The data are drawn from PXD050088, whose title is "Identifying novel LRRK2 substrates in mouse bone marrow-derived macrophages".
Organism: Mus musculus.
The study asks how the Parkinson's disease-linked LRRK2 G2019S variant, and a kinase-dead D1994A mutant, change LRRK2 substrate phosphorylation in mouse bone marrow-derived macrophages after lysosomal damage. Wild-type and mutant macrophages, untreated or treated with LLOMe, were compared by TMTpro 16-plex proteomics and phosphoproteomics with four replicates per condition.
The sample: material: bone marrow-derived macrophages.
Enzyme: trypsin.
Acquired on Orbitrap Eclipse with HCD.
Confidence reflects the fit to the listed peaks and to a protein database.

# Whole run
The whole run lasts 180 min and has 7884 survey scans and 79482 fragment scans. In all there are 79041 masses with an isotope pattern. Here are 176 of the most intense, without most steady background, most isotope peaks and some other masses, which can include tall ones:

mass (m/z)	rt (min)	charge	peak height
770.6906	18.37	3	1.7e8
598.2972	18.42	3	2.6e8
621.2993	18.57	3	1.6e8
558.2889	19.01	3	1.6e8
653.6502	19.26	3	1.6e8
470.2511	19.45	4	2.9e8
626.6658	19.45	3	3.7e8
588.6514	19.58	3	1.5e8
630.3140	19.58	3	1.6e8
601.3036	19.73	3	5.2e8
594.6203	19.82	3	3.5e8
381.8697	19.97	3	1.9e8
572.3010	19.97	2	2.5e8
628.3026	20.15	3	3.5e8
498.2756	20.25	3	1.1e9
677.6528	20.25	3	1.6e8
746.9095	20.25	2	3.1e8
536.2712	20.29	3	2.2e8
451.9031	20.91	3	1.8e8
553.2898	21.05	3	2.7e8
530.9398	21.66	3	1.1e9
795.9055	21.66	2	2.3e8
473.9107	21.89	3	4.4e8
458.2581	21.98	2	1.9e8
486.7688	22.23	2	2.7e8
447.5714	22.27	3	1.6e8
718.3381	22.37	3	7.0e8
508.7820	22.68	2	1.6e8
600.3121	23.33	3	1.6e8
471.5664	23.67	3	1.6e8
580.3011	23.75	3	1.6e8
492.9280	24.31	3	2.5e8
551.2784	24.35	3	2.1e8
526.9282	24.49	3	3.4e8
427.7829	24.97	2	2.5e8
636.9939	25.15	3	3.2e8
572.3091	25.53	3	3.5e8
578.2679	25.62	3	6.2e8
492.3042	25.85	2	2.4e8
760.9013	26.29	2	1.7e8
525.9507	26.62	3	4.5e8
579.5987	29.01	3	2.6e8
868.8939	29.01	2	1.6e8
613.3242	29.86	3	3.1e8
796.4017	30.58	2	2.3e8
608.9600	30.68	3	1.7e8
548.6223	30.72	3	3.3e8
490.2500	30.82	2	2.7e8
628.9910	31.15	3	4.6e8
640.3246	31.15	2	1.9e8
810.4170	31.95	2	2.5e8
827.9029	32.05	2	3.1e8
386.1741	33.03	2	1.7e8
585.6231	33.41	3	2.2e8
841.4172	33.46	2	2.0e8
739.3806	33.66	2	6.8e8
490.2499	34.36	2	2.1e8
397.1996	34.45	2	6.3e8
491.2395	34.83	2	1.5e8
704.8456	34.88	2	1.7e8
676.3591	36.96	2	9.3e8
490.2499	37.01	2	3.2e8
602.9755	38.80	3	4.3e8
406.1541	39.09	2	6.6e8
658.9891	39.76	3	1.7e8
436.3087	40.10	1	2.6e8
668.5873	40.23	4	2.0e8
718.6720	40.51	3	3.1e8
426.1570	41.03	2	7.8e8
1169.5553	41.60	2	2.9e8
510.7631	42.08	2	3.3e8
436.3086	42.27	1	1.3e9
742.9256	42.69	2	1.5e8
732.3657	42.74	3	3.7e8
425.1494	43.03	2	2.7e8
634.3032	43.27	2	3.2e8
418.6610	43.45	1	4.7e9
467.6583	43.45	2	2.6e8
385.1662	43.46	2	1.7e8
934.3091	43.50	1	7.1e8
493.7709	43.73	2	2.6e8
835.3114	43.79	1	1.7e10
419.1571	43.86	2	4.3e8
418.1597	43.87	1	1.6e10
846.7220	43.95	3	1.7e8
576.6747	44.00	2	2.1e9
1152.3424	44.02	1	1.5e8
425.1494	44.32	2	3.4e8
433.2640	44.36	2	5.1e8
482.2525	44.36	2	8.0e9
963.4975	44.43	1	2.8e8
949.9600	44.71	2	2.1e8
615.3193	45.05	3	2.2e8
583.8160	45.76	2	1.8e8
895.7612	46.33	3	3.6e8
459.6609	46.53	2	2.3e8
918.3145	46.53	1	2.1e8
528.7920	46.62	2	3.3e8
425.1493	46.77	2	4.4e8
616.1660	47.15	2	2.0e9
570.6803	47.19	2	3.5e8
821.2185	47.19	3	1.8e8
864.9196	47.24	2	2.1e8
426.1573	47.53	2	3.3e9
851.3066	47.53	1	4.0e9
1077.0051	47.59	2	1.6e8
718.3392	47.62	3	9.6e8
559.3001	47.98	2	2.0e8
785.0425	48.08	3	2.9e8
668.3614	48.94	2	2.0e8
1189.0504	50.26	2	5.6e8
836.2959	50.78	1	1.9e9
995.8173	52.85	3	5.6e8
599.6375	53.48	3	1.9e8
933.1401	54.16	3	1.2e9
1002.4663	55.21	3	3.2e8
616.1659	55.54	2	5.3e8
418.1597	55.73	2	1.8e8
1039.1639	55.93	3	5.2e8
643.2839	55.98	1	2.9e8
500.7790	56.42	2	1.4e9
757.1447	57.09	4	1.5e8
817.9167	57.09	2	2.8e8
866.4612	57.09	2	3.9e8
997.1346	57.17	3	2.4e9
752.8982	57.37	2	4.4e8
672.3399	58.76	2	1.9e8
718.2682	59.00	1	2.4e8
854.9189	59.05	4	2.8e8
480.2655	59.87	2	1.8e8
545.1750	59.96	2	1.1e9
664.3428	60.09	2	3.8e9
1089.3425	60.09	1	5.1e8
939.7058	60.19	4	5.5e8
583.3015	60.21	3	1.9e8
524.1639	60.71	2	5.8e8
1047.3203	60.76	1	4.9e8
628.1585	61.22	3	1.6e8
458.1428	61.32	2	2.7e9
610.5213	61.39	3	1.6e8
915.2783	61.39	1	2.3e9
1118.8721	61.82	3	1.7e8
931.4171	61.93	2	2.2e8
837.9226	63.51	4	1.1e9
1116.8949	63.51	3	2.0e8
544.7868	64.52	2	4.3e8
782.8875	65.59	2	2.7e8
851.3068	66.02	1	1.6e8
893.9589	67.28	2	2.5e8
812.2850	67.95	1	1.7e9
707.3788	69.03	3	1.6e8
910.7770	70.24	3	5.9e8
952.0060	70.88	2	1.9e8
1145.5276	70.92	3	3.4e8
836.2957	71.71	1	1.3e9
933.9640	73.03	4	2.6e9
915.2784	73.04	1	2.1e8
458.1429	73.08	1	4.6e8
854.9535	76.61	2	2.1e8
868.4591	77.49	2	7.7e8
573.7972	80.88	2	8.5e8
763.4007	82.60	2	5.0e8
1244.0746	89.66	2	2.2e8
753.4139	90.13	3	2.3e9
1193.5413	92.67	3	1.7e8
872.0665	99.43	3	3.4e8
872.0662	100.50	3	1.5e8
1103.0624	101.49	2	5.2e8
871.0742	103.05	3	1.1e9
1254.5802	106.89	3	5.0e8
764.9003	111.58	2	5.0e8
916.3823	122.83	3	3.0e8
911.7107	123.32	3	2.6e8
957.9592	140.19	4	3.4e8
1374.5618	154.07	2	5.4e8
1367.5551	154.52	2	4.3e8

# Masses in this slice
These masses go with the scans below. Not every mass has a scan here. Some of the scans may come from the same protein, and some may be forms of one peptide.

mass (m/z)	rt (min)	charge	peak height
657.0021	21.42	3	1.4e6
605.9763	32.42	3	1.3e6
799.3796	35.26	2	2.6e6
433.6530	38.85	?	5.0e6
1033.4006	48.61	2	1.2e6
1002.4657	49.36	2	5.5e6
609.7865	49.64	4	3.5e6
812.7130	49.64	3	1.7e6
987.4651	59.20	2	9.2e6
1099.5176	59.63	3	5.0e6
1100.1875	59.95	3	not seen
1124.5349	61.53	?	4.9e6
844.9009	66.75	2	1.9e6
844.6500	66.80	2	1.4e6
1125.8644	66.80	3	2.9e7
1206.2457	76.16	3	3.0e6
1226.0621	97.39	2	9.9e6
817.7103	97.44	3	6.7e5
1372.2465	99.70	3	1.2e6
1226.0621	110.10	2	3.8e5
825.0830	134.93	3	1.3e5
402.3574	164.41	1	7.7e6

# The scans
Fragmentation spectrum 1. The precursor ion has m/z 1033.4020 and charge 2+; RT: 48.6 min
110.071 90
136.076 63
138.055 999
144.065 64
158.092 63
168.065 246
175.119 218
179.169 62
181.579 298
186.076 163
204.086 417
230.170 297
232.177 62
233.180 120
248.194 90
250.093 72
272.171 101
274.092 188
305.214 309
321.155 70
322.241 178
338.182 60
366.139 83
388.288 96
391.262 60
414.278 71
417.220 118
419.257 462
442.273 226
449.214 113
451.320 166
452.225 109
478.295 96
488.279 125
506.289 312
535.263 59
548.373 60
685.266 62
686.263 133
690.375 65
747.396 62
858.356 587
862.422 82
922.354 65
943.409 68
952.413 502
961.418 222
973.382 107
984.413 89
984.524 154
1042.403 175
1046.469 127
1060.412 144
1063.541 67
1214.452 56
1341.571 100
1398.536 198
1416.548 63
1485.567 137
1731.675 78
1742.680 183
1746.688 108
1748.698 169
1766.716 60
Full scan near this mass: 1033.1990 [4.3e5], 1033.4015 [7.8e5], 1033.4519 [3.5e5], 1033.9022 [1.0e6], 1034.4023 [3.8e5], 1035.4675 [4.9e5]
Matches:
1. [TMTpro]-NSPSGDS[Phospho]DC[Carbamidomethyl]YM[Oxidation]NYR (prob. 99%)
Protein: Leucine-rich repeat-containing protein 25 (Lrrc25, Q8K1T1)
Identified fragments: 136.08 (imm(Y)), 158.09 (y1-17), 175.12 (y1), 305.21 (whole tag), 321.16 (y2-17), 338.18 (y2), 391.26 (a1), 419.26 (b1), 452.23 (y3), 478.30 (a2), 488.28 (b2-18), 506.29 (b2), 535.26 (y4-64), 690.38 (b4), 747.40 (b5), 858.36 (y6-64), 862.42 (b6), 922.35 (y6), 973.38 (y7-64), 984.41 (parent-98^2+), 1046.47 (b8-98)

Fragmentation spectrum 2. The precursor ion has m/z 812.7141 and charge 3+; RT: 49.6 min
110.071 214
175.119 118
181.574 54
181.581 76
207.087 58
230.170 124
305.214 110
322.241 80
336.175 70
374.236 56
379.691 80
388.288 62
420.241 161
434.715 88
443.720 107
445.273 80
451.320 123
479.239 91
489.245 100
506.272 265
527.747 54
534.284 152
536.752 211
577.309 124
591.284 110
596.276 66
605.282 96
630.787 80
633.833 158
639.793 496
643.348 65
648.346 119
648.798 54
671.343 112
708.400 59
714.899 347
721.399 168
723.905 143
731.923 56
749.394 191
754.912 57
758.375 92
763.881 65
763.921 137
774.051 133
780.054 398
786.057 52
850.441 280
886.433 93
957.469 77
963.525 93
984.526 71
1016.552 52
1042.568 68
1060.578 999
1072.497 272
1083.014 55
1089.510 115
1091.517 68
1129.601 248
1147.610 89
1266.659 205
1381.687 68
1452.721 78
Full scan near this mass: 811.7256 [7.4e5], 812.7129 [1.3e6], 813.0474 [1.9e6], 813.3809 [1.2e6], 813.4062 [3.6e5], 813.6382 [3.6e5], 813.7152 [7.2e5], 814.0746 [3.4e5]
Matches:
1. [TMTpro]-DNHSQADHS[Phospho]PLTTAAPFSR (prob. 99%)
Protein: SH3 domain-binding protein 1 (Sh3bp1, P55194)
Identified fragments: 110.07 (imm(H)), 175.12 (y1), 305.21 (whole tag), 336.18 (b3^2+), 379.69 (b4^2+), 420.24 (b1), 434.72 (b5-18^2+), 443.72 (b5^2+), 479.24 (b6^2+), 489.25 (y4-17), 506.27 (y4), 527.75 (b7-18^2+), 534.28 (b2), 536.75 (b7^2+), 577.31 (y5), 596.28 (b8-18^2+), 605.28 (b8^2+), 633.83 (y12-98^2+), 639.79 (b9-98^2+), 643.35 (a3), 648.35 (y6), 671.34 (b3), 749.39 (y7), 758.38 (b4), 780.05 (parent-98^3+), 850.44 (y8), 886.43 (b5), 957.47 (b6), 963.53 (y9), 1042.57 (y10-18), 1060.58 (y10), 1072.50 (b7), 1129.60 (y11-98), 1266.66 (y12-98), 1381.69 (y13-98), 1452.72 (y14-98)

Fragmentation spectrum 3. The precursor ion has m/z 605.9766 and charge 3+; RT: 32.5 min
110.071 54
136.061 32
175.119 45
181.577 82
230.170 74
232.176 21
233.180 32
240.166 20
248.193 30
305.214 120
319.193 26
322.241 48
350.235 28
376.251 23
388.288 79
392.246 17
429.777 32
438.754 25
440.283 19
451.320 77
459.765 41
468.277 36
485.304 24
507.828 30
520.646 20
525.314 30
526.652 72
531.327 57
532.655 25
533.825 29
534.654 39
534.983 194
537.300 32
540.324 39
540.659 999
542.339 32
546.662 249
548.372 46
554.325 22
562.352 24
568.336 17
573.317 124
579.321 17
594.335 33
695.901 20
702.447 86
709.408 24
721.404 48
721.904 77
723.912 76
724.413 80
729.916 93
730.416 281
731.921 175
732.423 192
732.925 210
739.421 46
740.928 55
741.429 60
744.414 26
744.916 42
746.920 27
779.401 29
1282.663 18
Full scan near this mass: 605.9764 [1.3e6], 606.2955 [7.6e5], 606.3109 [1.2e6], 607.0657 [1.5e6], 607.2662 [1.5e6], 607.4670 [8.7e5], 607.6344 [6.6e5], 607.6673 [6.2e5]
Matches:
1. [TMTpro]-YS[Phospho]S[Phospho]RRPGPK[TMTpro] (prob. 90%)
Protein: Leucine-rich repeat-containing protein 25 (Lrrc25, Q8K1T1)
Identified fragments: 305.21 (whole tag), 429.78 (y5^2+), 440.28 (a1), 451.32 (y1), 468.28 (b1), 507.83 (y6^2+), 537.30 (b2-98), 542.34 (y7-98^2+), 548.37 (y2), 573.32 (parent-98^3+), 702.45 (y4)

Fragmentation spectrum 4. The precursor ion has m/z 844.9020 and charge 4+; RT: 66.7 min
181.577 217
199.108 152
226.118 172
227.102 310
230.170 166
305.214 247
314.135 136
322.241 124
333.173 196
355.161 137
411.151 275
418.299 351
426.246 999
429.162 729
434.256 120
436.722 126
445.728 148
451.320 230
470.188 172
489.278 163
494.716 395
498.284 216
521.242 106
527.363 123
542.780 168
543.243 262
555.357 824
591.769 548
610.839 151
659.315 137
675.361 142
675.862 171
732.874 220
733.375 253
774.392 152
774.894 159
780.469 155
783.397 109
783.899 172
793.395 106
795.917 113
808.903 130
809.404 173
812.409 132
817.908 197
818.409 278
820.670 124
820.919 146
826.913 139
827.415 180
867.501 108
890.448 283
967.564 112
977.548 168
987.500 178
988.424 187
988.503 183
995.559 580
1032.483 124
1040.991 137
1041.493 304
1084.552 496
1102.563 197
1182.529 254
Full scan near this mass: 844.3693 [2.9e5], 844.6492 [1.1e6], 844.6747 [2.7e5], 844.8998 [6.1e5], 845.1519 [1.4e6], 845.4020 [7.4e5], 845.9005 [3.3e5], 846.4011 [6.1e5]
Matches:
1. [TMTpro]-IHPQSQPQEDTSPESDIPPPPNSS[Phospho]PPGR isolated at M+1 (prob. 85%)
2. [TMTpro]-IHPQSQPQEDTSPESDIPPPPNS[Phospho]SPPGR isolated at M+1 (prob. 15%)
These differ only in where the modification sits.
Protein: Neutrophil cytosol factor 2 (Ncf2, O70145)
Identified fragments (best match): 199.11 (int. PE-28), 226.12 (int. PQ), 227.10 (int. PE), 305.21 (whole tag), 314.14 (int. SPE), 355.16 (int. PQE), 418.30 (b1), 426.25 (y4), 429.16 (int. PESD), 434.26 (b5^2+), 445.73 (y9-98^2+), 470.19 (int. PQED), 489.28 (b6-18^2+), 494.72 (y9^2+), 498.28 (b6^2+), 527.36 (a2), 542.78 (y11-98^2+), 543.24 (y10^2+), 555.36 (b2), 591.77 (y11^2+), 610.84 (b8^2+), 675.36 (b9^2+), 675.86 (b9^2+ iso1), 732.87 (b10^2+), 733.38 (b10^2+ iso1), 774.39 (b11-18^2+), 774.89 (b11-18^2+ iso1), 780.47 (b4), 783.40 (b11^2+), 783.90 (b11^2+ iso1), 793.40 (y8-98), 817.91 (b12-18^2+), 818.41 (b12-18^2+ iso1), 826.91 (b12^2+), 827.42 (b12^2+ iso1), 867.50 (b5), 890.45 (y9-98), 967.56 (a6), 977.55 (b6-18), 987.50 (y10-98), 988.42 (y9), 988.50 (y10-98 iso1), 995.56 (b6), 1032.48 (b16-17^2+), 1040.99 (b16^2+), 1041.49 (b16^2+ iso1), 1084.55 (y11-98), 1182.53 (y11)

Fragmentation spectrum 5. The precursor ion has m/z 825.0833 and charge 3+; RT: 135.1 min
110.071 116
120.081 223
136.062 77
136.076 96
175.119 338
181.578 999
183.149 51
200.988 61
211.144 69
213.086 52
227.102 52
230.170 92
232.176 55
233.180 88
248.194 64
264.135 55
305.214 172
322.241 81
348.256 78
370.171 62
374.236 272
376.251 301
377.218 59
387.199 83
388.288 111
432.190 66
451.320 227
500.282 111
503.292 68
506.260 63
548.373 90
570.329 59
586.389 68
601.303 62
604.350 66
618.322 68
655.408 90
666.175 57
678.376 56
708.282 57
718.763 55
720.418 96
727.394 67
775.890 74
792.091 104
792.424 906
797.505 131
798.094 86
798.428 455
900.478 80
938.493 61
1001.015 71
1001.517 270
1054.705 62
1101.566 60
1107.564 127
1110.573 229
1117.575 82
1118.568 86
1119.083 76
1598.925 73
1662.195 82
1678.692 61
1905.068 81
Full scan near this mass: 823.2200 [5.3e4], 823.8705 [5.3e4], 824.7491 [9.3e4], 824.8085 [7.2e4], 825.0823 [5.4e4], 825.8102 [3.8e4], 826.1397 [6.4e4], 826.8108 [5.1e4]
Matches: unidentified

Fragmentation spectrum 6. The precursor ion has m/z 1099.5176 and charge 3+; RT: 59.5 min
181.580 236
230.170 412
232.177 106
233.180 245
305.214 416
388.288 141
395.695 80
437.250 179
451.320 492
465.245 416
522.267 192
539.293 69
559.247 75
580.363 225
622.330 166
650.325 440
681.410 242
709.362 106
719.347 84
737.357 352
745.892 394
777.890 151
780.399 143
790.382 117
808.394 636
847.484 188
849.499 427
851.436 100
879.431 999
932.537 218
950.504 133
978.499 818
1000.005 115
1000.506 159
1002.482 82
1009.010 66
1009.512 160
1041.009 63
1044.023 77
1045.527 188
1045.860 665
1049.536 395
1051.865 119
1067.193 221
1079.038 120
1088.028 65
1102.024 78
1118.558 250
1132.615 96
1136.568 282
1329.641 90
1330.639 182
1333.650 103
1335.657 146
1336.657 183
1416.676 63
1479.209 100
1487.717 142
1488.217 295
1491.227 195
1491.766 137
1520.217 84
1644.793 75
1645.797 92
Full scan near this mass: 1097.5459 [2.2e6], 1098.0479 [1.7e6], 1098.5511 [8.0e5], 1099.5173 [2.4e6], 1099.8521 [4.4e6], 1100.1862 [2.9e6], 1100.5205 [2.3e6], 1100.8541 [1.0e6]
Matches:
1. [TMTpro]-C[Carbamidomethyl]GQSAAVAS[Phospho]PGGSIDSRDAEM[Oxidation]PATEK[TMTpro] (prob. 50%)
2. [TMTpro]-C[Carbamidomethyl]GQSAAVASPGGS[Phospho]IDSRDAEM[Oxidation]PATEK[TMTpro] (prob. 45%)
These differ only in where the modification sits.
Protein: Filamin-A (Flna, Q8BTM8)
Identified fragments (best match): 305.21 (whole tag), 437.25 (a1), 451.32 (y1), 465.25 (b1), 522.27 (b2), 580.36 (y2), 622.33 (a3), 650.33 (b3), 681.41 (y3), 709.36 (a4), 719.35 (b4-18), 737.36 (b4), 745.89 (y11-64^2+), 777.89 (y11^2+), 780.40 (a5), 790.38 (b5-18), 808.39 (b5), 849.50 (y5), 851.44 (a6), 879.43 (b6), 932.54 (y6-64), 950.50 (a7), 978.50 (b7), 1009.01 (y17-64^2+), 1041.01 (y17^2+), 1049.54 (b8), 1102.02 (b20-98^2+), 1118.56 (b9-98), 1132.62 (y8-64), 1644.79 (b15-98), 1645.80 (b15-98 iso1)

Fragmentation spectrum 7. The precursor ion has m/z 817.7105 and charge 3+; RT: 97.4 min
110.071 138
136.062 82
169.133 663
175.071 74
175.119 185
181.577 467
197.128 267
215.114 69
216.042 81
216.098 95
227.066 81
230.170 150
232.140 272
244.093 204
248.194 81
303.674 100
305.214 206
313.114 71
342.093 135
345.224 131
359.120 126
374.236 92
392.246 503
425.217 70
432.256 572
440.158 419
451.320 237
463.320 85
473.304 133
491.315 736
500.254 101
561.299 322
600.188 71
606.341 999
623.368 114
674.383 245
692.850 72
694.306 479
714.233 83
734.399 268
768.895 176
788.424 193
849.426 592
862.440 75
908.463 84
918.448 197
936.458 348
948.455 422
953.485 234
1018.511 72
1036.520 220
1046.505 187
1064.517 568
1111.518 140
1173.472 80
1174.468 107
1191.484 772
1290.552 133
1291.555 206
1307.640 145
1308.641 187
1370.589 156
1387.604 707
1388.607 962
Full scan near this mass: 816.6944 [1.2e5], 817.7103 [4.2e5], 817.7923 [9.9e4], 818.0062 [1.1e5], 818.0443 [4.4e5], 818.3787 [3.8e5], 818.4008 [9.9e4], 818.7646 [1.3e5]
Matches:
1. [TMTpro]-SVDQDSQPVY[Phospho]C[Carbamidomethyl]NLESLGR (prob. 99%)
Protein: Leucine-rich repeat-containing protein 25 (Lrrc25, Q8K1T1)
Identified fragments: 169.13 (int. PV-28), 175.12 (y1), 197.13 (int. PV), 215.11 (y2-17), 216.04 (imm(Y(ph))), 216.10 (int. SQ), 232.14 (y2), 244.09 (int. DQ), 305.21 (whole tag), 345.22 (y3), 359.12 (int. DQD), 392.25 (b1), 432.26 (y4), 440.16 (int. PVY[Phospho]), 463.32 (a2), 473.30 (b2-18), 491.32 (b2), 561.30 (y5), 600.19 (int. PVY[Phospho]C[Carbamidomethyl]), 606.34 (b3), 674.38 (y6), 694.31 (y11^2+), 714.23 (int. PVY[Phospho]C[Carbamidomethyl]N), 734.40 (b4), 788.42 (y7), 849.43 (b5), 908.46 (a6), 918.45 (b6-18), 936.46 (b6), 948.46 (y8), 1036.52 (a7), 1046.51 (b7-18), 1064.52 (b7), 1173.47 (y9-18), 1174.47 (y9-17), 1191.48 (y9), 1290.55 (y10), 1291.56 (y10 iso1), 1370.59 (y11-17), 1387.60 (y11), 1388.61 (y11 iso1)

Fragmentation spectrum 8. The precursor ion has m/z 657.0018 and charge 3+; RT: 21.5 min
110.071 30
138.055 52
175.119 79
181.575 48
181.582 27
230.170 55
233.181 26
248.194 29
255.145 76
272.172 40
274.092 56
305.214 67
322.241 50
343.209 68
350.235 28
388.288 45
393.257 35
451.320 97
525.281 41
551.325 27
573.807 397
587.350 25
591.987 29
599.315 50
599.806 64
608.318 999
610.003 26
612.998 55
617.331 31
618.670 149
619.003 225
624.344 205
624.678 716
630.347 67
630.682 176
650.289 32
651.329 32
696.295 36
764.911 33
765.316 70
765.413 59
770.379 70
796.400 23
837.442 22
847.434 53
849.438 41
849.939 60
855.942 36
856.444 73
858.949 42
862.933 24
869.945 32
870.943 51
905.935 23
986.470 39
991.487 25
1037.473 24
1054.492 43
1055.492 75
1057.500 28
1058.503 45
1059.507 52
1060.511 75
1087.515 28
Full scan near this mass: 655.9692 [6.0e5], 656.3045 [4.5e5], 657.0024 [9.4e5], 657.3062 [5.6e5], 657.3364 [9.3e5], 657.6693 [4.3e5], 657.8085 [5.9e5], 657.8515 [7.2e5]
Matches:
1. [TMTpro]-RRVS[Phospho]GSATPNSEAPR (prob. 60%)
2. [TMTpro]-RRVSGSAT[Phospho]PNSEAPR (prob. 20%)
3. [TMTpro]-RRVSGS[Phospho]ATPNSEAPR (prob. 10%)
These differ only in where the modification sits.
Protein: ATP-dependent RNA helicase DDX51 (Ddx51, Q6P9R1)
Identified fragments (best match): 175.12 (y1), 255.15 (y2-17), 272.17 (y2), 305.21 (whole tag), 343.21 (y3), 350.24 (b3-17^2+), 393.26 (b4-98^2+), 551.33 (b8-98^2+), 624.34 (parent-98^3+), 651.33 (parent-17^3+), 764.91 (b12-98^2+), 765.41 (b12-98^2+ iso1), 770.38 (y7)

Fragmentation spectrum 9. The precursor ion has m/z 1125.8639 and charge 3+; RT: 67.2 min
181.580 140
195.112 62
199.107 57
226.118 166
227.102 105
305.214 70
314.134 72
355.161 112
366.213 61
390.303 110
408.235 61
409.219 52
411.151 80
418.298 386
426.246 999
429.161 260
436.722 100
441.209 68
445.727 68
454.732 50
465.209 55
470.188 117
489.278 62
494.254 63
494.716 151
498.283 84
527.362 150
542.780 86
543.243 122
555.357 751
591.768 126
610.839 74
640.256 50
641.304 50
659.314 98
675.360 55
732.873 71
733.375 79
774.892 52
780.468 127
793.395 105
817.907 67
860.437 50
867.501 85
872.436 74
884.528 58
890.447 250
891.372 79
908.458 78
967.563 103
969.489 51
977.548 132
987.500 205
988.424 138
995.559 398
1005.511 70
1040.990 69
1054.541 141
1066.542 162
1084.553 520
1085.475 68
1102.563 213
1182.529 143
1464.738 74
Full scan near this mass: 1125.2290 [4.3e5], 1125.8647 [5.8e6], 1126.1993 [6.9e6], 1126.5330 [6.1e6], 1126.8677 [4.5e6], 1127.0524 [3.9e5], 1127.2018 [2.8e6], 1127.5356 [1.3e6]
Matches:
1. [TMTpro]-IHPQSQPQEDTSPESDIPPPPNSS[Phospho]PPGR (prob. 90%)
2. [TMTpro]-IHPQSQPQEDTSPESDIPPPPNS[Phospho]SPPGR (prob. 10%)
These differ only in where the modification sits.
Protein: Neutrophil cytosol factor 2 (Ncf2, O70145)
Identified fragments (best match): 195.11 (int. PP), 199.11 (int. PE-28), 226.12 (int. PQ), 227.10 (int. PE), 305.21 (whole tag), 314.13 (int. SPE), 355.16 (int. PQE), 390.30 (a1), 408.24 (y4-18), 409.22 (y4-17), 418.30 (b1), 426.25 (y4), 429.16 (int. PESD), 441.21 (int. PQSQ), 445.73 (y9-98^2+), 470.19 (int. PQED), 489.28 (b6-18^2+), 494.25 (y10-98^2+), 494.72 (y9^2+), 498.28 (b6^2+), 527.36 (a2), 542.78 (y11-98^2+), 543.24 (y10^2+), 555.36 (b2), 591.77 (y11^2+), 610.84 (b8^2+), 675.36 (b9^2+), 732.87 (b10^2+), 733.38 (b10^2+ iso1), 780.47 (b4), 793.40 (y8-98), 817.91 (b12-18^2+), 867.50 (b5), 890.45 (y9-98), 891.37 (y8), 967.56 (a6), 977.55 (b6-18), 987.50 (y10-98), 988.42 (y9), 995.56 (b6), 1040.99 (b16^2+), 1084.55 (y11-98), 1085.48 (y10), 1182.53 (y11), 1464.74 (b10)

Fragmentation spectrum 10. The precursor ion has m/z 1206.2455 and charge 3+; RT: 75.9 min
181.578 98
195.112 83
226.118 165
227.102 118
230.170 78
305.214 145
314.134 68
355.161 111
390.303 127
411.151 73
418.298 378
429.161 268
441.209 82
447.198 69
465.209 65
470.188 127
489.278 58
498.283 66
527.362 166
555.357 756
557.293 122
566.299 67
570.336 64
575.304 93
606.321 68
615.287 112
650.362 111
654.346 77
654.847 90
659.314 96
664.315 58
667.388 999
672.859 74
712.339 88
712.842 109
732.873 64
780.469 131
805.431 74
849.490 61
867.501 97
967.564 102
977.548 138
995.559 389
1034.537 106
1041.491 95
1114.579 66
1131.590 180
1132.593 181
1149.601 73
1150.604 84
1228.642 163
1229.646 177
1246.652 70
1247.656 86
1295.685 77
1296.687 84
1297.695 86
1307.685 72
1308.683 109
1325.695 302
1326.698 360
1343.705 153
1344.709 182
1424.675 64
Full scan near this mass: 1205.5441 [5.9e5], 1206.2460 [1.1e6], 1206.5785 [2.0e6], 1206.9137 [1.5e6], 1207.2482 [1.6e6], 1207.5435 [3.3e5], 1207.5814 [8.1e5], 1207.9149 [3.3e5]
Matches:
1. [TMTpro]-IHPQSQPQEDTS[Phospho]PESDIPPPPNSSPPGRLQ (prob. 35%)
2. [TMTpro]-IHPQSQPQEDTSPESDIPPPPNSS[Phospho]PPGRLQ (prob. 20%)
3. [TMTpro]-IHPQSQPQEDTSPES[Phospho]DIPPPPNSSPPGRLQ (prob. 20%)
4. [TMTpro]-IHPQSQPQEDT[Phospho]SPESDIPPPPNSSPPGRLQ (prob. 10%)
5. another sequence or form (prob. 15%)
These differ only in where the modification sits.
Protein: Neutrophil cytosol factor 2 (Ncf2, O70145)
Identified fragments (best match): 195.11 (int. PP), 226.12 (int. PQ), 227.10 (int. PE), 305.21 (whole tag), 314.13 (int. PES), 355.16 (int. PQE), 390.30 (a1), 418.30 (b1), 429.16 (int. PESD), 441.21 (int. PQSQ), 470.19 (int. PQED), 489.28 (b6-18^2+), 498.28 (b6^2+), 527.36 (a2), 555.36 (b2), 566.30 (y11-18^2+), 570.34 (y5), 575.30 (y11^2+), 650.36 (y6-17), 667.39 (y6), 732.87 (b10^2+), 780.47 (b4), 849.49 (b5-18), 867.50 (b5), 967.56 (a6), 977.55 (b6-18), 995.56 (b6), 1034.54 (y10-18), 1131.59 (y11-18), 1132.59 (y11-18 iso1), 1149.60 (y11), 1150.60 (y11 iso1), 1228.64 (y12-18), 1229.65 (y12-18 iso1), 1246.65 (y12), 1247.66 (y12 iso1), 1325.70 (y13-18), 1326.70 (y13-18 iso1), 1343.71 (y13), 1344.71 (y13 iso1)

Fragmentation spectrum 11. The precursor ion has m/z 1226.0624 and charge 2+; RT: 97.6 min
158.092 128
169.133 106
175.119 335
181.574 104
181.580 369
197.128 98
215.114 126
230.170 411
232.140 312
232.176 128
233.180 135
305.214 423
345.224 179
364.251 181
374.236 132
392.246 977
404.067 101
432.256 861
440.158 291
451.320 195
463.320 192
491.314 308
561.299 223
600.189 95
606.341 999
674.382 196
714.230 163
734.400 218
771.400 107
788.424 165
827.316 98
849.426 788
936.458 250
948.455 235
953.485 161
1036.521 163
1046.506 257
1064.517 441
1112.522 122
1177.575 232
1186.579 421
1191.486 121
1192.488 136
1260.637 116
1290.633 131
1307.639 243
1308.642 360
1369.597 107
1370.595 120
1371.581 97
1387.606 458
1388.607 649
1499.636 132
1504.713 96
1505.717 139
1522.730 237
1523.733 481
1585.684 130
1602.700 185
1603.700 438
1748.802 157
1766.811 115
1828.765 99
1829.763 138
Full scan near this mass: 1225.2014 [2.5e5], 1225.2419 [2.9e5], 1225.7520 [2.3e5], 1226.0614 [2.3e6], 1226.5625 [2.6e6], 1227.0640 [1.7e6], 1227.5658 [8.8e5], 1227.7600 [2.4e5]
Same neutral mass as scan 7, in a different charge state and at about the same time. The peaks in common include that scan's y3, y4, y5, y6, y7, y8, y9 and y11.
Matches:
1. [TMTpro]-SVDQDSQPVY[Phospho]C[Carbamidomethyl]NLESLGR (prob. 99%)
Protein: Leucine-rich repeat-containing protein 25 (Lrrc25, Q8K1T1)
Identified fragments: 158.09 (y1-17), 169.13 (int. PV-28), 175.12 (y1), 197.13 (int. PV), 215.11 (y2-17), 232.14 (y2), 305.21 (whole tag), 345.22 (y3), 364.25 (a1), 392.25 (b1), 404.07 (int. Y[Phospho]C[Carbamidomethyl]), 432.26 (y4), 440.16 (int. PVY[Phospho]), 463.32 (a2), 491.31 (b2), 561.30 (y5), 600.19 (int. PVY[Phospho]C[Carbamidomethyl]), 606.34 (b3), 674.38 (y6), 714.23 (int. PVY[Phospho]C[Carbamidomethyl]N), 734.40 (b4), 771.40 (y7-17), 788.42 (y7), 827.32 (int. PVY[Phospho]C[Carbamidomethyl]NL), 849.43 (b5), 936.46 (b6), 948.46 (y8), 1036.52 (a7), 1046.51 (b7-18), 1064.52 (b7), 1191.49 (y9), 1192.49 (y9 iso1), 1260.64 (b9), 1369.60 (y11-18), 1370.60 (y11-18 iso1), 1387.61 (y11), 1388.61 (y11 iso1), 1602.70 (y13), 1828.77 (y15-17), 1829.76 (y15-17 iso1)

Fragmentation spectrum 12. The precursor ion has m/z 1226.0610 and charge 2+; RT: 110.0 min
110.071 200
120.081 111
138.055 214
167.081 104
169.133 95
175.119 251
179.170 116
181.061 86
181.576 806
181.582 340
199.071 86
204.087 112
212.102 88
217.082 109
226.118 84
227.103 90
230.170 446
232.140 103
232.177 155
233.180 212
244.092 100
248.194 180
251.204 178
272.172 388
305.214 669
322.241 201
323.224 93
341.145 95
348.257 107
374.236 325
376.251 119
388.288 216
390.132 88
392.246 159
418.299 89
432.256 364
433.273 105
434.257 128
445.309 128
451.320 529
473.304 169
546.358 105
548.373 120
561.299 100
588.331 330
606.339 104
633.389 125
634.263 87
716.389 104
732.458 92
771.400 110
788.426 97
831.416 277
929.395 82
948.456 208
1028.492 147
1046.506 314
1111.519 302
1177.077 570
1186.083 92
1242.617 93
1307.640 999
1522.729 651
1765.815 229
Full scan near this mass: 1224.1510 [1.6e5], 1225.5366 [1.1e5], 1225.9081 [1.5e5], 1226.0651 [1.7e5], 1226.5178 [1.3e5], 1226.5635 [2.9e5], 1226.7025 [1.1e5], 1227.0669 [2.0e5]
The same neutral mass as scan 7, at another charge, but 13 min later. A modification may sit on another residue here, which would move the fragments between the two sites. The peaks in common include that scan's y1, y2, y4, y5, y7 and y8.
Matches:
1. [TMTpro]-S[Phospho]VDQDSQPVYC[Carbamidomethyl]NLESLGR (prob. 99%)
Protein: Leucine-rich repeat-containing protein 25 (Lrrc25, Q8K1T1)
Identified fragments: 175.12 (y1), 232.14 (y2), 305.21 (whole tag), 432.26 (y4), 473.30 (b2-98), 561.30 (y5), 588.33 (b3-98), 634.26 (int. PVYC[Carbamidomethyl]N), 716.39 (b4-98), 771.40 (y7-17), 788.43 (y7), 831.42 (b5-98), 929.40 (b5), 948.46 (y8), 1046.51 (b7-98), 1111.52 (y9), 1177.08 (parent-98^2+), 1242.62 (b9-98), 1307.64 (y11), 1522.73 (y13), 1765.82 (y15)

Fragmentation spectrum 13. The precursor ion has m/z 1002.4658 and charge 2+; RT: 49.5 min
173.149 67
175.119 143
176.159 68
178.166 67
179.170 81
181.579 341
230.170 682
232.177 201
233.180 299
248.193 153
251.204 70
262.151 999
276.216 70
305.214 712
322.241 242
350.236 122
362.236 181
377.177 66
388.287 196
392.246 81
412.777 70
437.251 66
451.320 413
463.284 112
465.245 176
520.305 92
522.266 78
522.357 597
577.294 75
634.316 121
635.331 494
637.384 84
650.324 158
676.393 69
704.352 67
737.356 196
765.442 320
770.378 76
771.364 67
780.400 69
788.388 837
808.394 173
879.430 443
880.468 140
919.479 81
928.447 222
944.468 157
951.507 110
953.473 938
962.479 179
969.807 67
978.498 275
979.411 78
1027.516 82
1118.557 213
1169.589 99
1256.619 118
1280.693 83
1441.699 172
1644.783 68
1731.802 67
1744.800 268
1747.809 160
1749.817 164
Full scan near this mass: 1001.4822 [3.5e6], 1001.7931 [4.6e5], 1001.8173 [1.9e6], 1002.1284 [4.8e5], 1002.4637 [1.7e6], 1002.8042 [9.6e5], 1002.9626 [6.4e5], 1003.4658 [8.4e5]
Matches:
1. [TMTpro]-C[Carbamidomethyl]GQSAAVAS[Phospho]PGGSIDSR (prob. 99%)
Protein: Filamin-A (Flna, Q8BTM8)
Identified fragments: 175.12 (y1), 262.15 (y2), 305.21 (whole tag), 377.18 (y3), 437.25 (a1), 465.25 (b1), 522.27 (b2), 577.29 (y5), 634.32 (y6), 650.32 (b3), 737.36 (b4), 770.38 (y8-18), 771.36 (y8-17), 780.40 (a5), 788.39 (y8), 808.39 (b5), 879.43 (b6), 928.45 (y10-98), 953.47 (parent-98^2+), 978.50 (b7), 1027.52 (y11-98), 1118.56 (b9-98), 1169.59 (y13-98), 1256.62 (y14-98), 1441.70 (y16-98), 1644.78 (b15-98)

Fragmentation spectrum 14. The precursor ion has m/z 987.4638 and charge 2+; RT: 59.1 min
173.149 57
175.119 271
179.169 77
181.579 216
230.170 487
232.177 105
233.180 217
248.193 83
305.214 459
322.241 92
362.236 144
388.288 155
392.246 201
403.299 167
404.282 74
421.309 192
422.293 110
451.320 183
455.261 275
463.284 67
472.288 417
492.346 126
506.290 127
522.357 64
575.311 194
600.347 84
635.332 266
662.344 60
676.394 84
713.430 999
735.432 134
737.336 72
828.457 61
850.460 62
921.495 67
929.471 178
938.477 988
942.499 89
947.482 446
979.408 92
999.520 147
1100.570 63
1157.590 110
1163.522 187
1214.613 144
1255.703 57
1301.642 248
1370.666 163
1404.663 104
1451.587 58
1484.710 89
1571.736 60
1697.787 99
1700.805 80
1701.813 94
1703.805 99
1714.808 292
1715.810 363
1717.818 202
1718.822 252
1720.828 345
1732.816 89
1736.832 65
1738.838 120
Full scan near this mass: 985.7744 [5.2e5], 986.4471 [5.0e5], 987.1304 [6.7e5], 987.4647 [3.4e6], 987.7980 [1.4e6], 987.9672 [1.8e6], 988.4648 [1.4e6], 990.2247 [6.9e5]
Matches:
1. [TMTpro]-SNS[Phospho]SGGTGGGDLQPSLR (prob. 98%)
Protein: Ankyrin repeat domain 50 (Ankrd50, F7BE84)
Identified fragments: 175.12 (y1), 305.21 (whole tag), 392.25 (b1), 455.26 (y4-17), 472.29 (y4), 506.29 (b2), 575.31 (b3-98), 600.35 (y5), 662.34 (b4-98), 713.43 (y6), 828.46 (y7), 938.48 (parent-98^2+), 942.50 (y9), 999.52 (y10), 1100.57 (y11), 1157.59 (y12), 1163.52 (b11-98), 1214.61 (y13), 1301.64 (y14), 1370.67 (y15-98), 1404.66 (b13-98), 1484.71 (y16-98)

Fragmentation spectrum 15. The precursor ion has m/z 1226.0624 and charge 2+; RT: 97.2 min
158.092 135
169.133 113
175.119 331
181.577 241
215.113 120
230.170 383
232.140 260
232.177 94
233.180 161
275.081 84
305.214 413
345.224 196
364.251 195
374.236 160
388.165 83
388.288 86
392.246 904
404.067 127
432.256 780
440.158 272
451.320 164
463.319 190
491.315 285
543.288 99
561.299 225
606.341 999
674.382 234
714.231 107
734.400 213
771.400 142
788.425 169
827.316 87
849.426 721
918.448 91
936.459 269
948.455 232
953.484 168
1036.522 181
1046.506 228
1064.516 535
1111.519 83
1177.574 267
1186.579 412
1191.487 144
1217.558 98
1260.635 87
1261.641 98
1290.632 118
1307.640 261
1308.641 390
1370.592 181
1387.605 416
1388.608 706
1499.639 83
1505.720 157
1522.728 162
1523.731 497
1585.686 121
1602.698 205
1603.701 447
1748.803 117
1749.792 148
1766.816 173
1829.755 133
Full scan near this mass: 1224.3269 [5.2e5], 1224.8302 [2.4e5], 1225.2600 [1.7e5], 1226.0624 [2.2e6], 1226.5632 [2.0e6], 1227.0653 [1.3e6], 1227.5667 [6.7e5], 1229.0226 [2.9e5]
The same precursor as scan 11 and at about the same time. Recurring here: scan 11's y4, y5, y6, y7, y8, y9, y11 and y13.
Matches:
1. [TMTpro]-SVDQDSQPVY[Phospho]C[Carbamidomethyl]NLESLGR (prob. 99%)
Protein: Leucine-rich repeat-containing protein 25 (Lrrc25, Q8K1T1)
Identified fragments: 158.09 (y1-17), 175.12 (y1), 215.11 (y2-17), 232.14 (y2), 275.08 (int. C[Carbamidomethyl]N), 305.21 (whole tag), 345.22 (y3), 364.25 (a1), 388.17 (int. C[Carbamidomethyl]NL), 392.25 (b1), 404.07 (int. Y[Phospho]C[Carbamidomethyl]), 432.26 (y4), 440.16 (int. PVY[Phospho]), 463.32 (a2), 491.32 (b2), 543.29 (y5-18), 561.30 (y5), 606.34 (b3), 674.38 (y6), 714.23 (int. PVY[Phospho]C[Carbamidomethyl]N), 734.40 (b4), 771.40 (y7-17), 788.43 (y7), 827.32 (int. PVY[Phospho]C[Carbamidomethyl]NL), 849.43 (b5), 918.45 (b6-18), 936.46 (b6), 948.46 (y8), 1036.52 (a7), 1046.51 (b7-18), 1064.52 (b7), 1191.49 (y9), 1217.56 (parent-17^2+), 1260.64 (b9), 1261.64 (b9 iso1), 1387.61 (y11), 1602.70 (y13)

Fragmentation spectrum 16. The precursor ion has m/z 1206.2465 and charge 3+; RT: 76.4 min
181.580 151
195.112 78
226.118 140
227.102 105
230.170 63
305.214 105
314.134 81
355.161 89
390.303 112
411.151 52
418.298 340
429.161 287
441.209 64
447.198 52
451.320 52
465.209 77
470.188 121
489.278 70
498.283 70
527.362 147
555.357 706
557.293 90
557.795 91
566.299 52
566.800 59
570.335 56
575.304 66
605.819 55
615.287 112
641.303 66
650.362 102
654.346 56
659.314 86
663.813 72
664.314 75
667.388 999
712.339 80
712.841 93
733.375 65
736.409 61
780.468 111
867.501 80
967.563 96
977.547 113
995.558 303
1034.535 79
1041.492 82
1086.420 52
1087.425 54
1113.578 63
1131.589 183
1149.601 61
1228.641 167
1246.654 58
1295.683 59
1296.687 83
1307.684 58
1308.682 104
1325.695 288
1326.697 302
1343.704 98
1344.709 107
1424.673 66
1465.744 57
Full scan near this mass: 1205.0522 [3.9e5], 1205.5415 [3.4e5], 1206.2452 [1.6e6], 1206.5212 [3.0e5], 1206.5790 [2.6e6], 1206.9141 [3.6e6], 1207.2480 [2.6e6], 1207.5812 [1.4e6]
Relative to scan 9, this peptide measures about 241.15 Da heavier. Shared peaks include that scan's b1, b2, b4, b5, b6 and b6^2+. Shifted by that mass, divided by the ion's charge: that scan's y4 to 667.39 (y6 here), y9^2+ to 615.29 (y11^2+ here), y10^2+ to 663.81 (y12^2+ here), y11^2+ to 712.34 (y13^2+ here).
Matches:
1. [TMTpro]-IHPQSQPQEDTSPESDIPPPPNSS[Phospho]PPGRLQ (prob. 85%)
2. another sequence or form (prob. 15%)
Protein: Neutrophil cytosol factor 2 (Ncf2, O70145)
Identified fragments: 195.11 (int. PP), 226.12 (int. PQ), 227.10 (int. PE), 305.21 (whole tag), 314.13 (int. SPE), 355.16 (int. PQE), 390.30 (a1), 418.30 (b1), 429.16 (int. PESD), 441.21 (int. PQSQ), 470.19 (int. PQED), 489.28 (b6-18^2+), 498.28 (b6^2+), 527.36 (a2), 555.36 (b2), 566.30 (y11-98^2+), 566.80 (y11-98^2+ iso1), 570.34 (y5), 615.29 (y11^2+), 650.36 (y6-17), 663.81 (y12^2+), 664.31 (y12^2+ iso1), 667.39 (y6), 712.34 (y13^2+), 712.84 (y13^2+ iso1), 736.41 (y7-98), 780.47 (b4), 867.50 (b5), 967.56 (a6), 977.55 (b6-18), 995.56 (b6), 1034.54 (y10-98), 1131.59 (y11-98), 1228.64 (y12-98), 1325.70 (y13-98), 1326.70 (y13-98 iso1)

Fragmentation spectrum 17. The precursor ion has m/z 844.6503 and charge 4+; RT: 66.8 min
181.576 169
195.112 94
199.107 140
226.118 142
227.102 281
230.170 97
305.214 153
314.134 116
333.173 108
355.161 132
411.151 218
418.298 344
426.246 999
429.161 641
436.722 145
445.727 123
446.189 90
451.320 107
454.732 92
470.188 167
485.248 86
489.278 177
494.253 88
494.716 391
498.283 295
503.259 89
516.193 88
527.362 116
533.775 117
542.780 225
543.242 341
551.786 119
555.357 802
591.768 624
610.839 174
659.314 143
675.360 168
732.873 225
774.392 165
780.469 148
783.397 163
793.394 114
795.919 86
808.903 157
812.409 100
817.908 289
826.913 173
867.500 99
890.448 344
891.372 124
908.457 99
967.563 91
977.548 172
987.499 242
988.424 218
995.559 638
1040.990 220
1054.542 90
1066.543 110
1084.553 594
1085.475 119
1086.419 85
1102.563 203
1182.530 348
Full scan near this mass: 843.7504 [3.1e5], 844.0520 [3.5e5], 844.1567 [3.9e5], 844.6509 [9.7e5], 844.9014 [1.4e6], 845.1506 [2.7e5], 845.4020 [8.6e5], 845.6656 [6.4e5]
Same neutral mass as scan 9, at another charge and at about the same time. The peaks in common include scan 9's y4, y8, y9, y9^2+, y10, y10^2+, y11 and y11^2+.
Matches:
1. [TMTpro]-IHPQSQPQEDTSPESDIPPPPNSS[Phospho]PPGR (prob. 85%)
2. [TMTpro]-IHPQSQPQEDTSPESDIPPPPNS[Phospho]SPPGR (prob. 15%)
These differ only in where the modification sits.
Protein: Neutrophil cytosol factor 2 (Ncf2, O70145)
Identified fragments (best match): 195.11 (int. PP), 199.11 (int. PE-28), 226.12 (int. PQ), 227.10 (int. PE), 305.21 (whole tag), 314.13 (int. SPE), 355.16 (int. PQE), 418.30 (b1), 426.25 (y4), 429.16 (int. PESD), 445.73 (y9-98^2+), 446.19 (y8^2+), 470.19 (int. PQED), 489.28 (b6-18^2+), 494.25 (y10-98^2+), 494.72 (y9^2+), 498.28 (b6^2+), 503.26 (int. PPPPN), 527.36 (a2), 542.78 (y11-98^2+), 543.24 (y10^2+), 555.36 (b2), 591.77 (y11^2+), 610.84 (b8^2+), 675.36 (b9^2+), 732.87 (b10^2+), 774.39 (b11-18^2+), 780.47 (b4), 783.40 (b11^2+), 793.39 (y8-98), 817.91 (b12-18^2+), 826.91 (b12^2+), 867.50 (b5), 890.45 (y9-98), 891.37 (y8), 967.56 (a6), 977.55 (b6-18), 987.50 (y10-98), 988.42 (y9), 995.56 (b6), 1040.99 (b16^2+), 1084.55 (y11-98), 1085.48 (y10), 1182.53 (y11)

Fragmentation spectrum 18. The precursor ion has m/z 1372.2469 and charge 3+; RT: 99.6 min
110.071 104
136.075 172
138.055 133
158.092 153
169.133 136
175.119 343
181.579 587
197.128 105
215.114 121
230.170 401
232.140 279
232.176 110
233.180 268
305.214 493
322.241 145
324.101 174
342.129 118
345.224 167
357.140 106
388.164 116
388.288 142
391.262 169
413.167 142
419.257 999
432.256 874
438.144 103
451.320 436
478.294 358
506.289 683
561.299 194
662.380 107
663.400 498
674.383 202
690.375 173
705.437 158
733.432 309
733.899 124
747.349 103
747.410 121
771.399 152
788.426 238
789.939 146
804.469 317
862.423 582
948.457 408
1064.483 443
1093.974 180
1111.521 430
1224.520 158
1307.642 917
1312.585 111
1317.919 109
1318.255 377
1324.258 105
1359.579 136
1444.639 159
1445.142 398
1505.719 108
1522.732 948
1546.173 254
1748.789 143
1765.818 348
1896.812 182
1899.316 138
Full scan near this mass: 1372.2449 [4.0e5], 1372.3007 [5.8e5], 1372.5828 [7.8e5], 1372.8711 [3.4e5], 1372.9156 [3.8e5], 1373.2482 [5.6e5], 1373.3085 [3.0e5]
Matches:
1. [TMTpro]-NSPSGDSDC[Carbamidomethyl]YM[Oxidation]NYRS[Phospho]VDQDSQPVYC[Carbamidomethyl]NLESLGR isolated at M+1 (prob. 90%)
2. [TMTpro]-NSPSGDSDC[Carbamidomethyl]YM[Oxidation]NY[Phospho]RSVDQDSQPVYC[Carbamidomethyl]NLESLGR isolated at M+1 (prob. 5%)
These differ only in where the modification sits.
Protein: Leucine-rich repeat-containing protein 25 (Lrrc25, Q8K1T1)
Identified fragments (best match): 136.08 (imm(Y)), 158.09 (y1-17), 169.13 (int. PV-28), 175.12 (y1), 197.13 (int. PV), 215.11 (y2-17), 232.14 (y2), 305.21 (whole tag), 324.10 (int. C[Carbamidomethyl]Y), 345.22 (y3), 357.14 (int. PSGD), 388.16 (int. C[Carbamidomethyl]NL), 391.26 (a1), 419.26 (b1), 432.26 (y4), 438.14 (int. YC[Carbamidomethyl]N), 478.29 (a2), 506.29 (b2), 561.30 (y5), 662.38 (a4), 674.38 (y6), 690.38 (b4), 747.35 (int. PVYC[Carbamidomethyl]NL), 771.40 (y7-17), 788.43 (y7), 862.42 (b6), 948.46 (y8), 1064.48 (b8), 1111.52 (y9), 1224.52 (b9), 1307.64 (y11), 1522.73 (y13), 1748.79 (y15-17), 1765.82 (y15)

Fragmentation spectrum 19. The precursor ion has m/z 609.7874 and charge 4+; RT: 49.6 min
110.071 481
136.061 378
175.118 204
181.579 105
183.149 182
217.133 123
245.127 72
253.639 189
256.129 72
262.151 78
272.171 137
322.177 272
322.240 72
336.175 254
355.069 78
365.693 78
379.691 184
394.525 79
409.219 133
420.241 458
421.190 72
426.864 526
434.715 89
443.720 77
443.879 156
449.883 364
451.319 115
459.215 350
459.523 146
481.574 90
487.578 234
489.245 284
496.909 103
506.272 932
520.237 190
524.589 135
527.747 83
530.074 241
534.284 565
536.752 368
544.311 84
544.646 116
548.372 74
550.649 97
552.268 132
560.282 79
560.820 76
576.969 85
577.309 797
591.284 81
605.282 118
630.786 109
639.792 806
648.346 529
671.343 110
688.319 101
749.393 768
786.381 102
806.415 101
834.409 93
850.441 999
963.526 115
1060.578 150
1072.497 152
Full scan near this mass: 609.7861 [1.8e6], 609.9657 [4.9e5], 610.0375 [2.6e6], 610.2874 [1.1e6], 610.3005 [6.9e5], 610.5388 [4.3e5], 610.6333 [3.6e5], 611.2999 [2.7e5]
The same neutral mass as scan 2, at another charge and at about the same time. Recurring here: scan 2's y1, y4, y5, y6, y7, y8, y9 and y10.
Matches:
1. [TMTpro]-DNHSQADHS[Phospho]PLTTAAPFSR (prob. 99%)
Protein: SH3 domain-binding protein 1 (Sh3bp1, P55194)
Identified fragments: 110.07 (imm(H)), 175.12 (y1), 245.13 (y2-17), 253.64 (y4^2+), 262.15 (y2), 336.18 (b3^2+), 379.69 (b4^2+), 409.22 (y3), 420.24 (b1), 434.72 (b5-18^2+), 443.72 (b5^2+), 459.52 (b9^3+), 489.25 (y4-17), 506.27 (y4), 527.75 (b7-18^2+), 534.28 (b2), 536.75 (b7^2+), 560.28 (y5-17), 577.31 (y5), 605.28 (b8^2+), 639.79 (b9-98^2+), 648.35 (y6), 671.34 (b3), 688.32 (b10-98^2+), 749.39 (y7), 834.41 (y16-98^2+), 850.44 (y8), 963.53 (y9), 1060.58 (y10), 1072.50 (b7)

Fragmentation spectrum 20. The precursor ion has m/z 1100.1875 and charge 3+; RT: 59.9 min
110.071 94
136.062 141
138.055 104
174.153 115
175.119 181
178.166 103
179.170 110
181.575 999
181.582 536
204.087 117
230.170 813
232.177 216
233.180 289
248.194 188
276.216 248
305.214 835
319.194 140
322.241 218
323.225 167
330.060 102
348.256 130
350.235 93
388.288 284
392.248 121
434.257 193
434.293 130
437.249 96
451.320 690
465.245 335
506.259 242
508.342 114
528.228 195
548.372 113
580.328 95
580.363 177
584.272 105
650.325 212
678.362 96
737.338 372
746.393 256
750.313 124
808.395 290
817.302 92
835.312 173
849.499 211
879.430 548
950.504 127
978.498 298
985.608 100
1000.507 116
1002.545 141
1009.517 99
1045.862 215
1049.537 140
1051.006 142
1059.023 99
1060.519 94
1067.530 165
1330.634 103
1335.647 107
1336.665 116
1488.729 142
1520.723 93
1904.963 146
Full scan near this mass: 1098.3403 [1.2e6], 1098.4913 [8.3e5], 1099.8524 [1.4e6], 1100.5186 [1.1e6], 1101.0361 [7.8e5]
Matches:
1. [TMTpro]-C[Carbamidomethyl]GQSAAVAS[Phospho]PGGSIDSRDAEM[Oxidation]PATEK[TMTpro] isolated at M+2 (prob. 60%)
2. [TMTpro]-C[Carbamidomethyl]GQSAAVASPGGS[Phospho]IDSRDAEM[Oxidation]PATEK[TMTpro] isolated at M+2 (prob. 15%)
3. [TMTpro]-C[Carbamidomethyl]GQSAAVASPGGSIDS[Phospho]RDAEM[Oxidation]PATEK[TMTpro] isolated at M+2 (prob. 15%)
These differ only in where the modification sits.
Protein: Filamin-A (Flna, Q8BTM8)
Identified fragments (best match): 305.21 (whole tag), 434.29 (y1-17), 437.25 (a1), 451.32 (y1), 465.25 (b1), 580.36 (y2), 650.33 (b3), 808.40 (b5), 849.50 (y5), 879.43 (b6), 950.50 (a7), 978.50 (b7), 1049.54 (b8)

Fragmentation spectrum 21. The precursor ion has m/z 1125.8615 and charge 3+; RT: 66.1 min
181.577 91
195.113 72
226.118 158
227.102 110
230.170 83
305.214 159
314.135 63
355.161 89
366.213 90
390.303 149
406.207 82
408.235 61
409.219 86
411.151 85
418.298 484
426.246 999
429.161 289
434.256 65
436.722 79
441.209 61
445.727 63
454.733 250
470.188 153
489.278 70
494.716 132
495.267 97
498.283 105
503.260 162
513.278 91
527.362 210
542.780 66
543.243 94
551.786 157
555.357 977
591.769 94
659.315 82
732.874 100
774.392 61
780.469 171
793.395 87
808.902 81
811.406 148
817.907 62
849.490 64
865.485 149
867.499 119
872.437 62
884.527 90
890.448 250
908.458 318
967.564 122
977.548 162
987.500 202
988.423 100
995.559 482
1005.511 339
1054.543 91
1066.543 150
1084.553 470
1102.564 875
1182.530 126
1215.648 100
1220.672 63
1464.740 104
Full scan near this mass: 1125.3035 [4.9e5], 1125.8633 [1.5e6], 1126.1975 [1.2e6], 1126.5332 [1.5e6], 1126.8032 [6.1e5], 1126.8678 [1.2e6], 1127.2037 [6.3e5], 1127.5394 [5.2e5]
Same precursor as scan 9. A modification may sit on another residue here, which would move the fragments between the two sites. Recurring here: that scan's b2, b4, b5, b6, b6^2+, b10, b10^2+ and y4.
Matches:
1. [TMTpro]-IHPQSQPQEDT[Phospho]SPESDIPPPPNSSPPGR (prob. 70%)
2. [TMTpro]-IHPQSQPQEDTS[Phospho]PESDIPPPPNSSPPGR (prob. 25%)
These differ only in where the modification sits.
Protein: Neutrophil cytosol factor 2 (Ncf2, O70145)
Identified fragments (best match): 195.11 (int. PP), 226.12 (int. PQ), 227.10 (int. PE), 305.21 (whole tag), 314.14 (int. SPE), 355.16 (int. PQE), 390.30 (a1), 406.21 (y8^2+), 408.24 (y4-18), 409.22 (y4-17), 418.30 (b1), 426.25 (y4), 429.16 (int. PESD), 434.26 (b5^2+), 441.21 (int. PQSQ), 445.73 (y9-18^2+), 454.73 (y9^2+), 470.19 (int. PQED), 489.28 (b6-18^2+), 495.27 (y5-18), 498.28 (b6^2+), 503.26 (y10^2+), 513.28 (y5), 527.36 (a2), 542.78 (y11-18^2+), 551.79 (y11^2+), 555.36 (b2), 732.87 (b10^2+), 774.39 (b11-98^2+), 780.47 (b4), 793.40 (y8-18), 811.41 (y8), 817.91 (b12-98^2+), 849.49 (b5-18), 867.50 (b5), 890.45 (y9-18), 908.46 (y9), 967.56 (a6), 977.55 (b6-18), 987.50 (y10-18), 995.56 (b6), 1005.51 (y10), 1084.55 (y11-18), 1102.56 (y11), 1215.65 (y12), 1220.67 (b8), 1464.74 (b10)

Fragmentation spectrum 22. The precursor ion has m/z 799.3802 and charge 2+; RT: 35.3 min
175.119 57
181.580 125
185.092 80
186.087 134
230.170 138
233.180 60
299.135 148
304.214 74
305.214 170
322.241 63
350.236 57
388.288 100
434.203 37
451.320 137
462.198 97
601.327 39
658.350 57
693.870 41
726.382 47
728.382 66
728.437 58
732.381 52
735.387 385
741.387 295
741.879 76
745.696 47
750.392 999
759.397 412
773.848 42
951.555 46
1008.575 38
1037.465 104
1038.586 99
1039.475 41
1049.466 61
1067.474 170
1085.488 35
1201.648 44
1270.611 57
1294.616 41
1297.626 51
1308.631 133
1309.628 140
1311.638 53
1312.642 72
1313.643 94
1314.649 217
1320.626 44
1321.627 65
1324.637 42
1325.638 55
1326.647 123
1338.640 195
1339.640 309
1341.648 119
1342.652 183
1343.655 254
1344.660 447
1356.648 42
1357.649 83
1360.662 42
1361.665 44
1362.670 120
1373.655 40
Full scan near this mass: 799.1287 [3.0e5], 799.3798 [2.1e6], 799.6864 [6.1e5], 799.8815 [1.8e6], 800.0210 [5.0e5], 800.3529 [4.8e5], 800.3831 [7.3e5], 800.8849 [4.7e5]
Matches:
1. [Acetyl]-AANYSSTSS[Phospho]RK[TMTpro] (prob. 45%)
2. [Acetyl]-AANYSSTS[Phospho]SRK[TMTpro] (prob. 20%)
3. [Acetyl]-AANYSS[Phospho]TSSRK[TMTpro] (prob. 15%)
4. [Acetyl]-AANYSST[Phospho]SSRK[TMTpro] (prob. 10%)
These differ only in where the modification sits.
Protein: Transmembrane protein 43 (Tmem43, Q9DBS1)
Identified fragments (best match): 185.09 (b2), 299.14 (b3), 305.21 (whole tag), 434.20 (a4), 451.32 (y1), 462.20 (b4), 601.33 (y8-98^2+), 658.35 (y9-98^2+), 693.87 (y10-98^2+), 750.39 (parent-98^2+), 951.56 (y6-98), 1038.59 (y7-98), 1049.47 (b10-98), 1201.65 (y8-98)

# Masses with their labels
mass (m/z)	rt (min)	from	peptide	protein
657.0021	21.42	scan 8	[TMTpro]-RRVS[Phospho]GSATPNSEAPR (site uncertain)	Ddx51
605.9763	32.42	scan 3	[TMTpro]-YS[Phospho]S[Phospho]RRPGPK[TMTpro]	Lrrc25
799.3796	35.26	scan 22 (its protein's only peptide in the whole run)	[Acetyl]-AANYSSTSS[Phospho]RK[TMTpro] (site uncertain)	Tmem43 (rests on one peptide)
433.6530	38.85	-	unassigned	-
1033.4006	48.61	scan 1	[TMTpro]-NSPSGDS[Phospho]DC[Carbamidomethyl]YM[Oxidation]NYR	Lrrc25
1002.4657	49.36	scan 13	[TMTpro]-C[Carbamidomethyl]GQSAAVAS[Phospho]PGGSIDSR	Flna
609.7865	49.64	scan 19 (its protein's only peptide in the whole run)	[TMTpro]-DNHSQADHS[Phospho]PLTTAAPFSR	Sh3bp1 (rests on one peptide)
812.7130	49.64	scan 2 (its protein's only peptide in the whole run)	[TMTpro]-DNHSQADHS[Phospho]PLTTAAPFSR	Sh3bp1 (rests on one peptide)
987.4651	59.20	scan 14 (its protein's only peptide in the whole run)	[TMTpro]-SNS[Phospho]SGGTGGGDLQPSLR	Ankrd50 (rests on one peptide)
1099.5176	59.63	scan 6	[TMTpro]-C[Carbamidomethyl]GQSAAVAS[Phospho]PGGSIDSRDAEM[Oxidation]PATEK[TMTpro] (site uncertain)	Flna
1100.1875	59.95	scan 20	[TMTpro]-C[Carbamidomethyl]GQSAAVAS[Phospho]PGGSIDSRDAEM[Oxidation]PATEK[TMTpro] isolated at M+2 (site uncertain)	Flna
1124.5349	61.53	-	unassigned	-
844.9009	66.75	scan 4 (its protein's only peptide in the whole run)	[TMTpro]-IHPQSQPQEDTSPESDIPPPPNSS[Phospho]PPGR isolated at M+1 (site uncertain)	Ncf2 (rests on one peptide)
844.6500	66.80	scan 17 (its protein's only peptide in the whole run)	[TMTpro]-IHPQSQPQEDTSPESDIPPPPNSS[Phospho]PPGR (site uncertain)	Ncf2 (rests on one peptide)
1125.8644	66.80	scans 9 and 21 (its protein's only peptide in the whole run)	[TMTpro]-IHPQSQPQEDTSPESDIPPPPNSS[Phospho]PPGR (site uncertain)	Ncf2 (rests on one peptide)
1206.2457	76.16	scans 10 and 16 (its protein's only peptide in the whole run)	[TMTpro]-IHPQSQPQEDTSPESDIPPPPNSS[Phospho]PPGRLQ	Ncf2 (rests on one peptide)
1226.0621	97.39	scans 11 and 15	[TMTpro]-SVDQDSQPVY[Phospho]C[Carbamidomethyl]NLESLGR	Lrrc25
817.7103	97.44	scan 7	[TMTpro]-SVDQDSQPVY[Phospho]C[Carbamidomethyl]NLESLGR	Lrrc25
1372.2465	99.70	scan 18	[TMTpro]-NSPSGDSDC[Carbamidomethyl]YM[Oxidation]NYRS[Phospho]VDQDSQPVYC[Carbamidomethyl]NLESLGR isolated at M+1 (site uncertain)	Lrrc25
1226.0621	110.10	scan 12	[TMTpro]-S[Phospho]VDQDSQPVYC[Carbamidomethyl]NLESLGR	Lrrc25
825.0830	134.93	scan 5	unassigned	-
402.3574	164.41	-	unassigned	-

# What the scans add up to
- Scans 1, 3, 7, 11, 12, 15 and 18: 4 peptides of Leucine-rich repeat-containing protein 25 (Lrrc25, Q8K1T1). These scans cover residues 226-234 and 266-297 of its 297 residues.
- Scans 4, 9, 10, 16, 17 and 21: 2 peptides of Neutrophil cytosol factor 2 (Ncf2, O70145). These scans cover residues 301-330 of its 525 residues.
- Scans 6, 13 and 20: 2 peptides of Filamin-A (Flna, Q8BTM8). These scans cover residues 8-33 of its 2647 residues.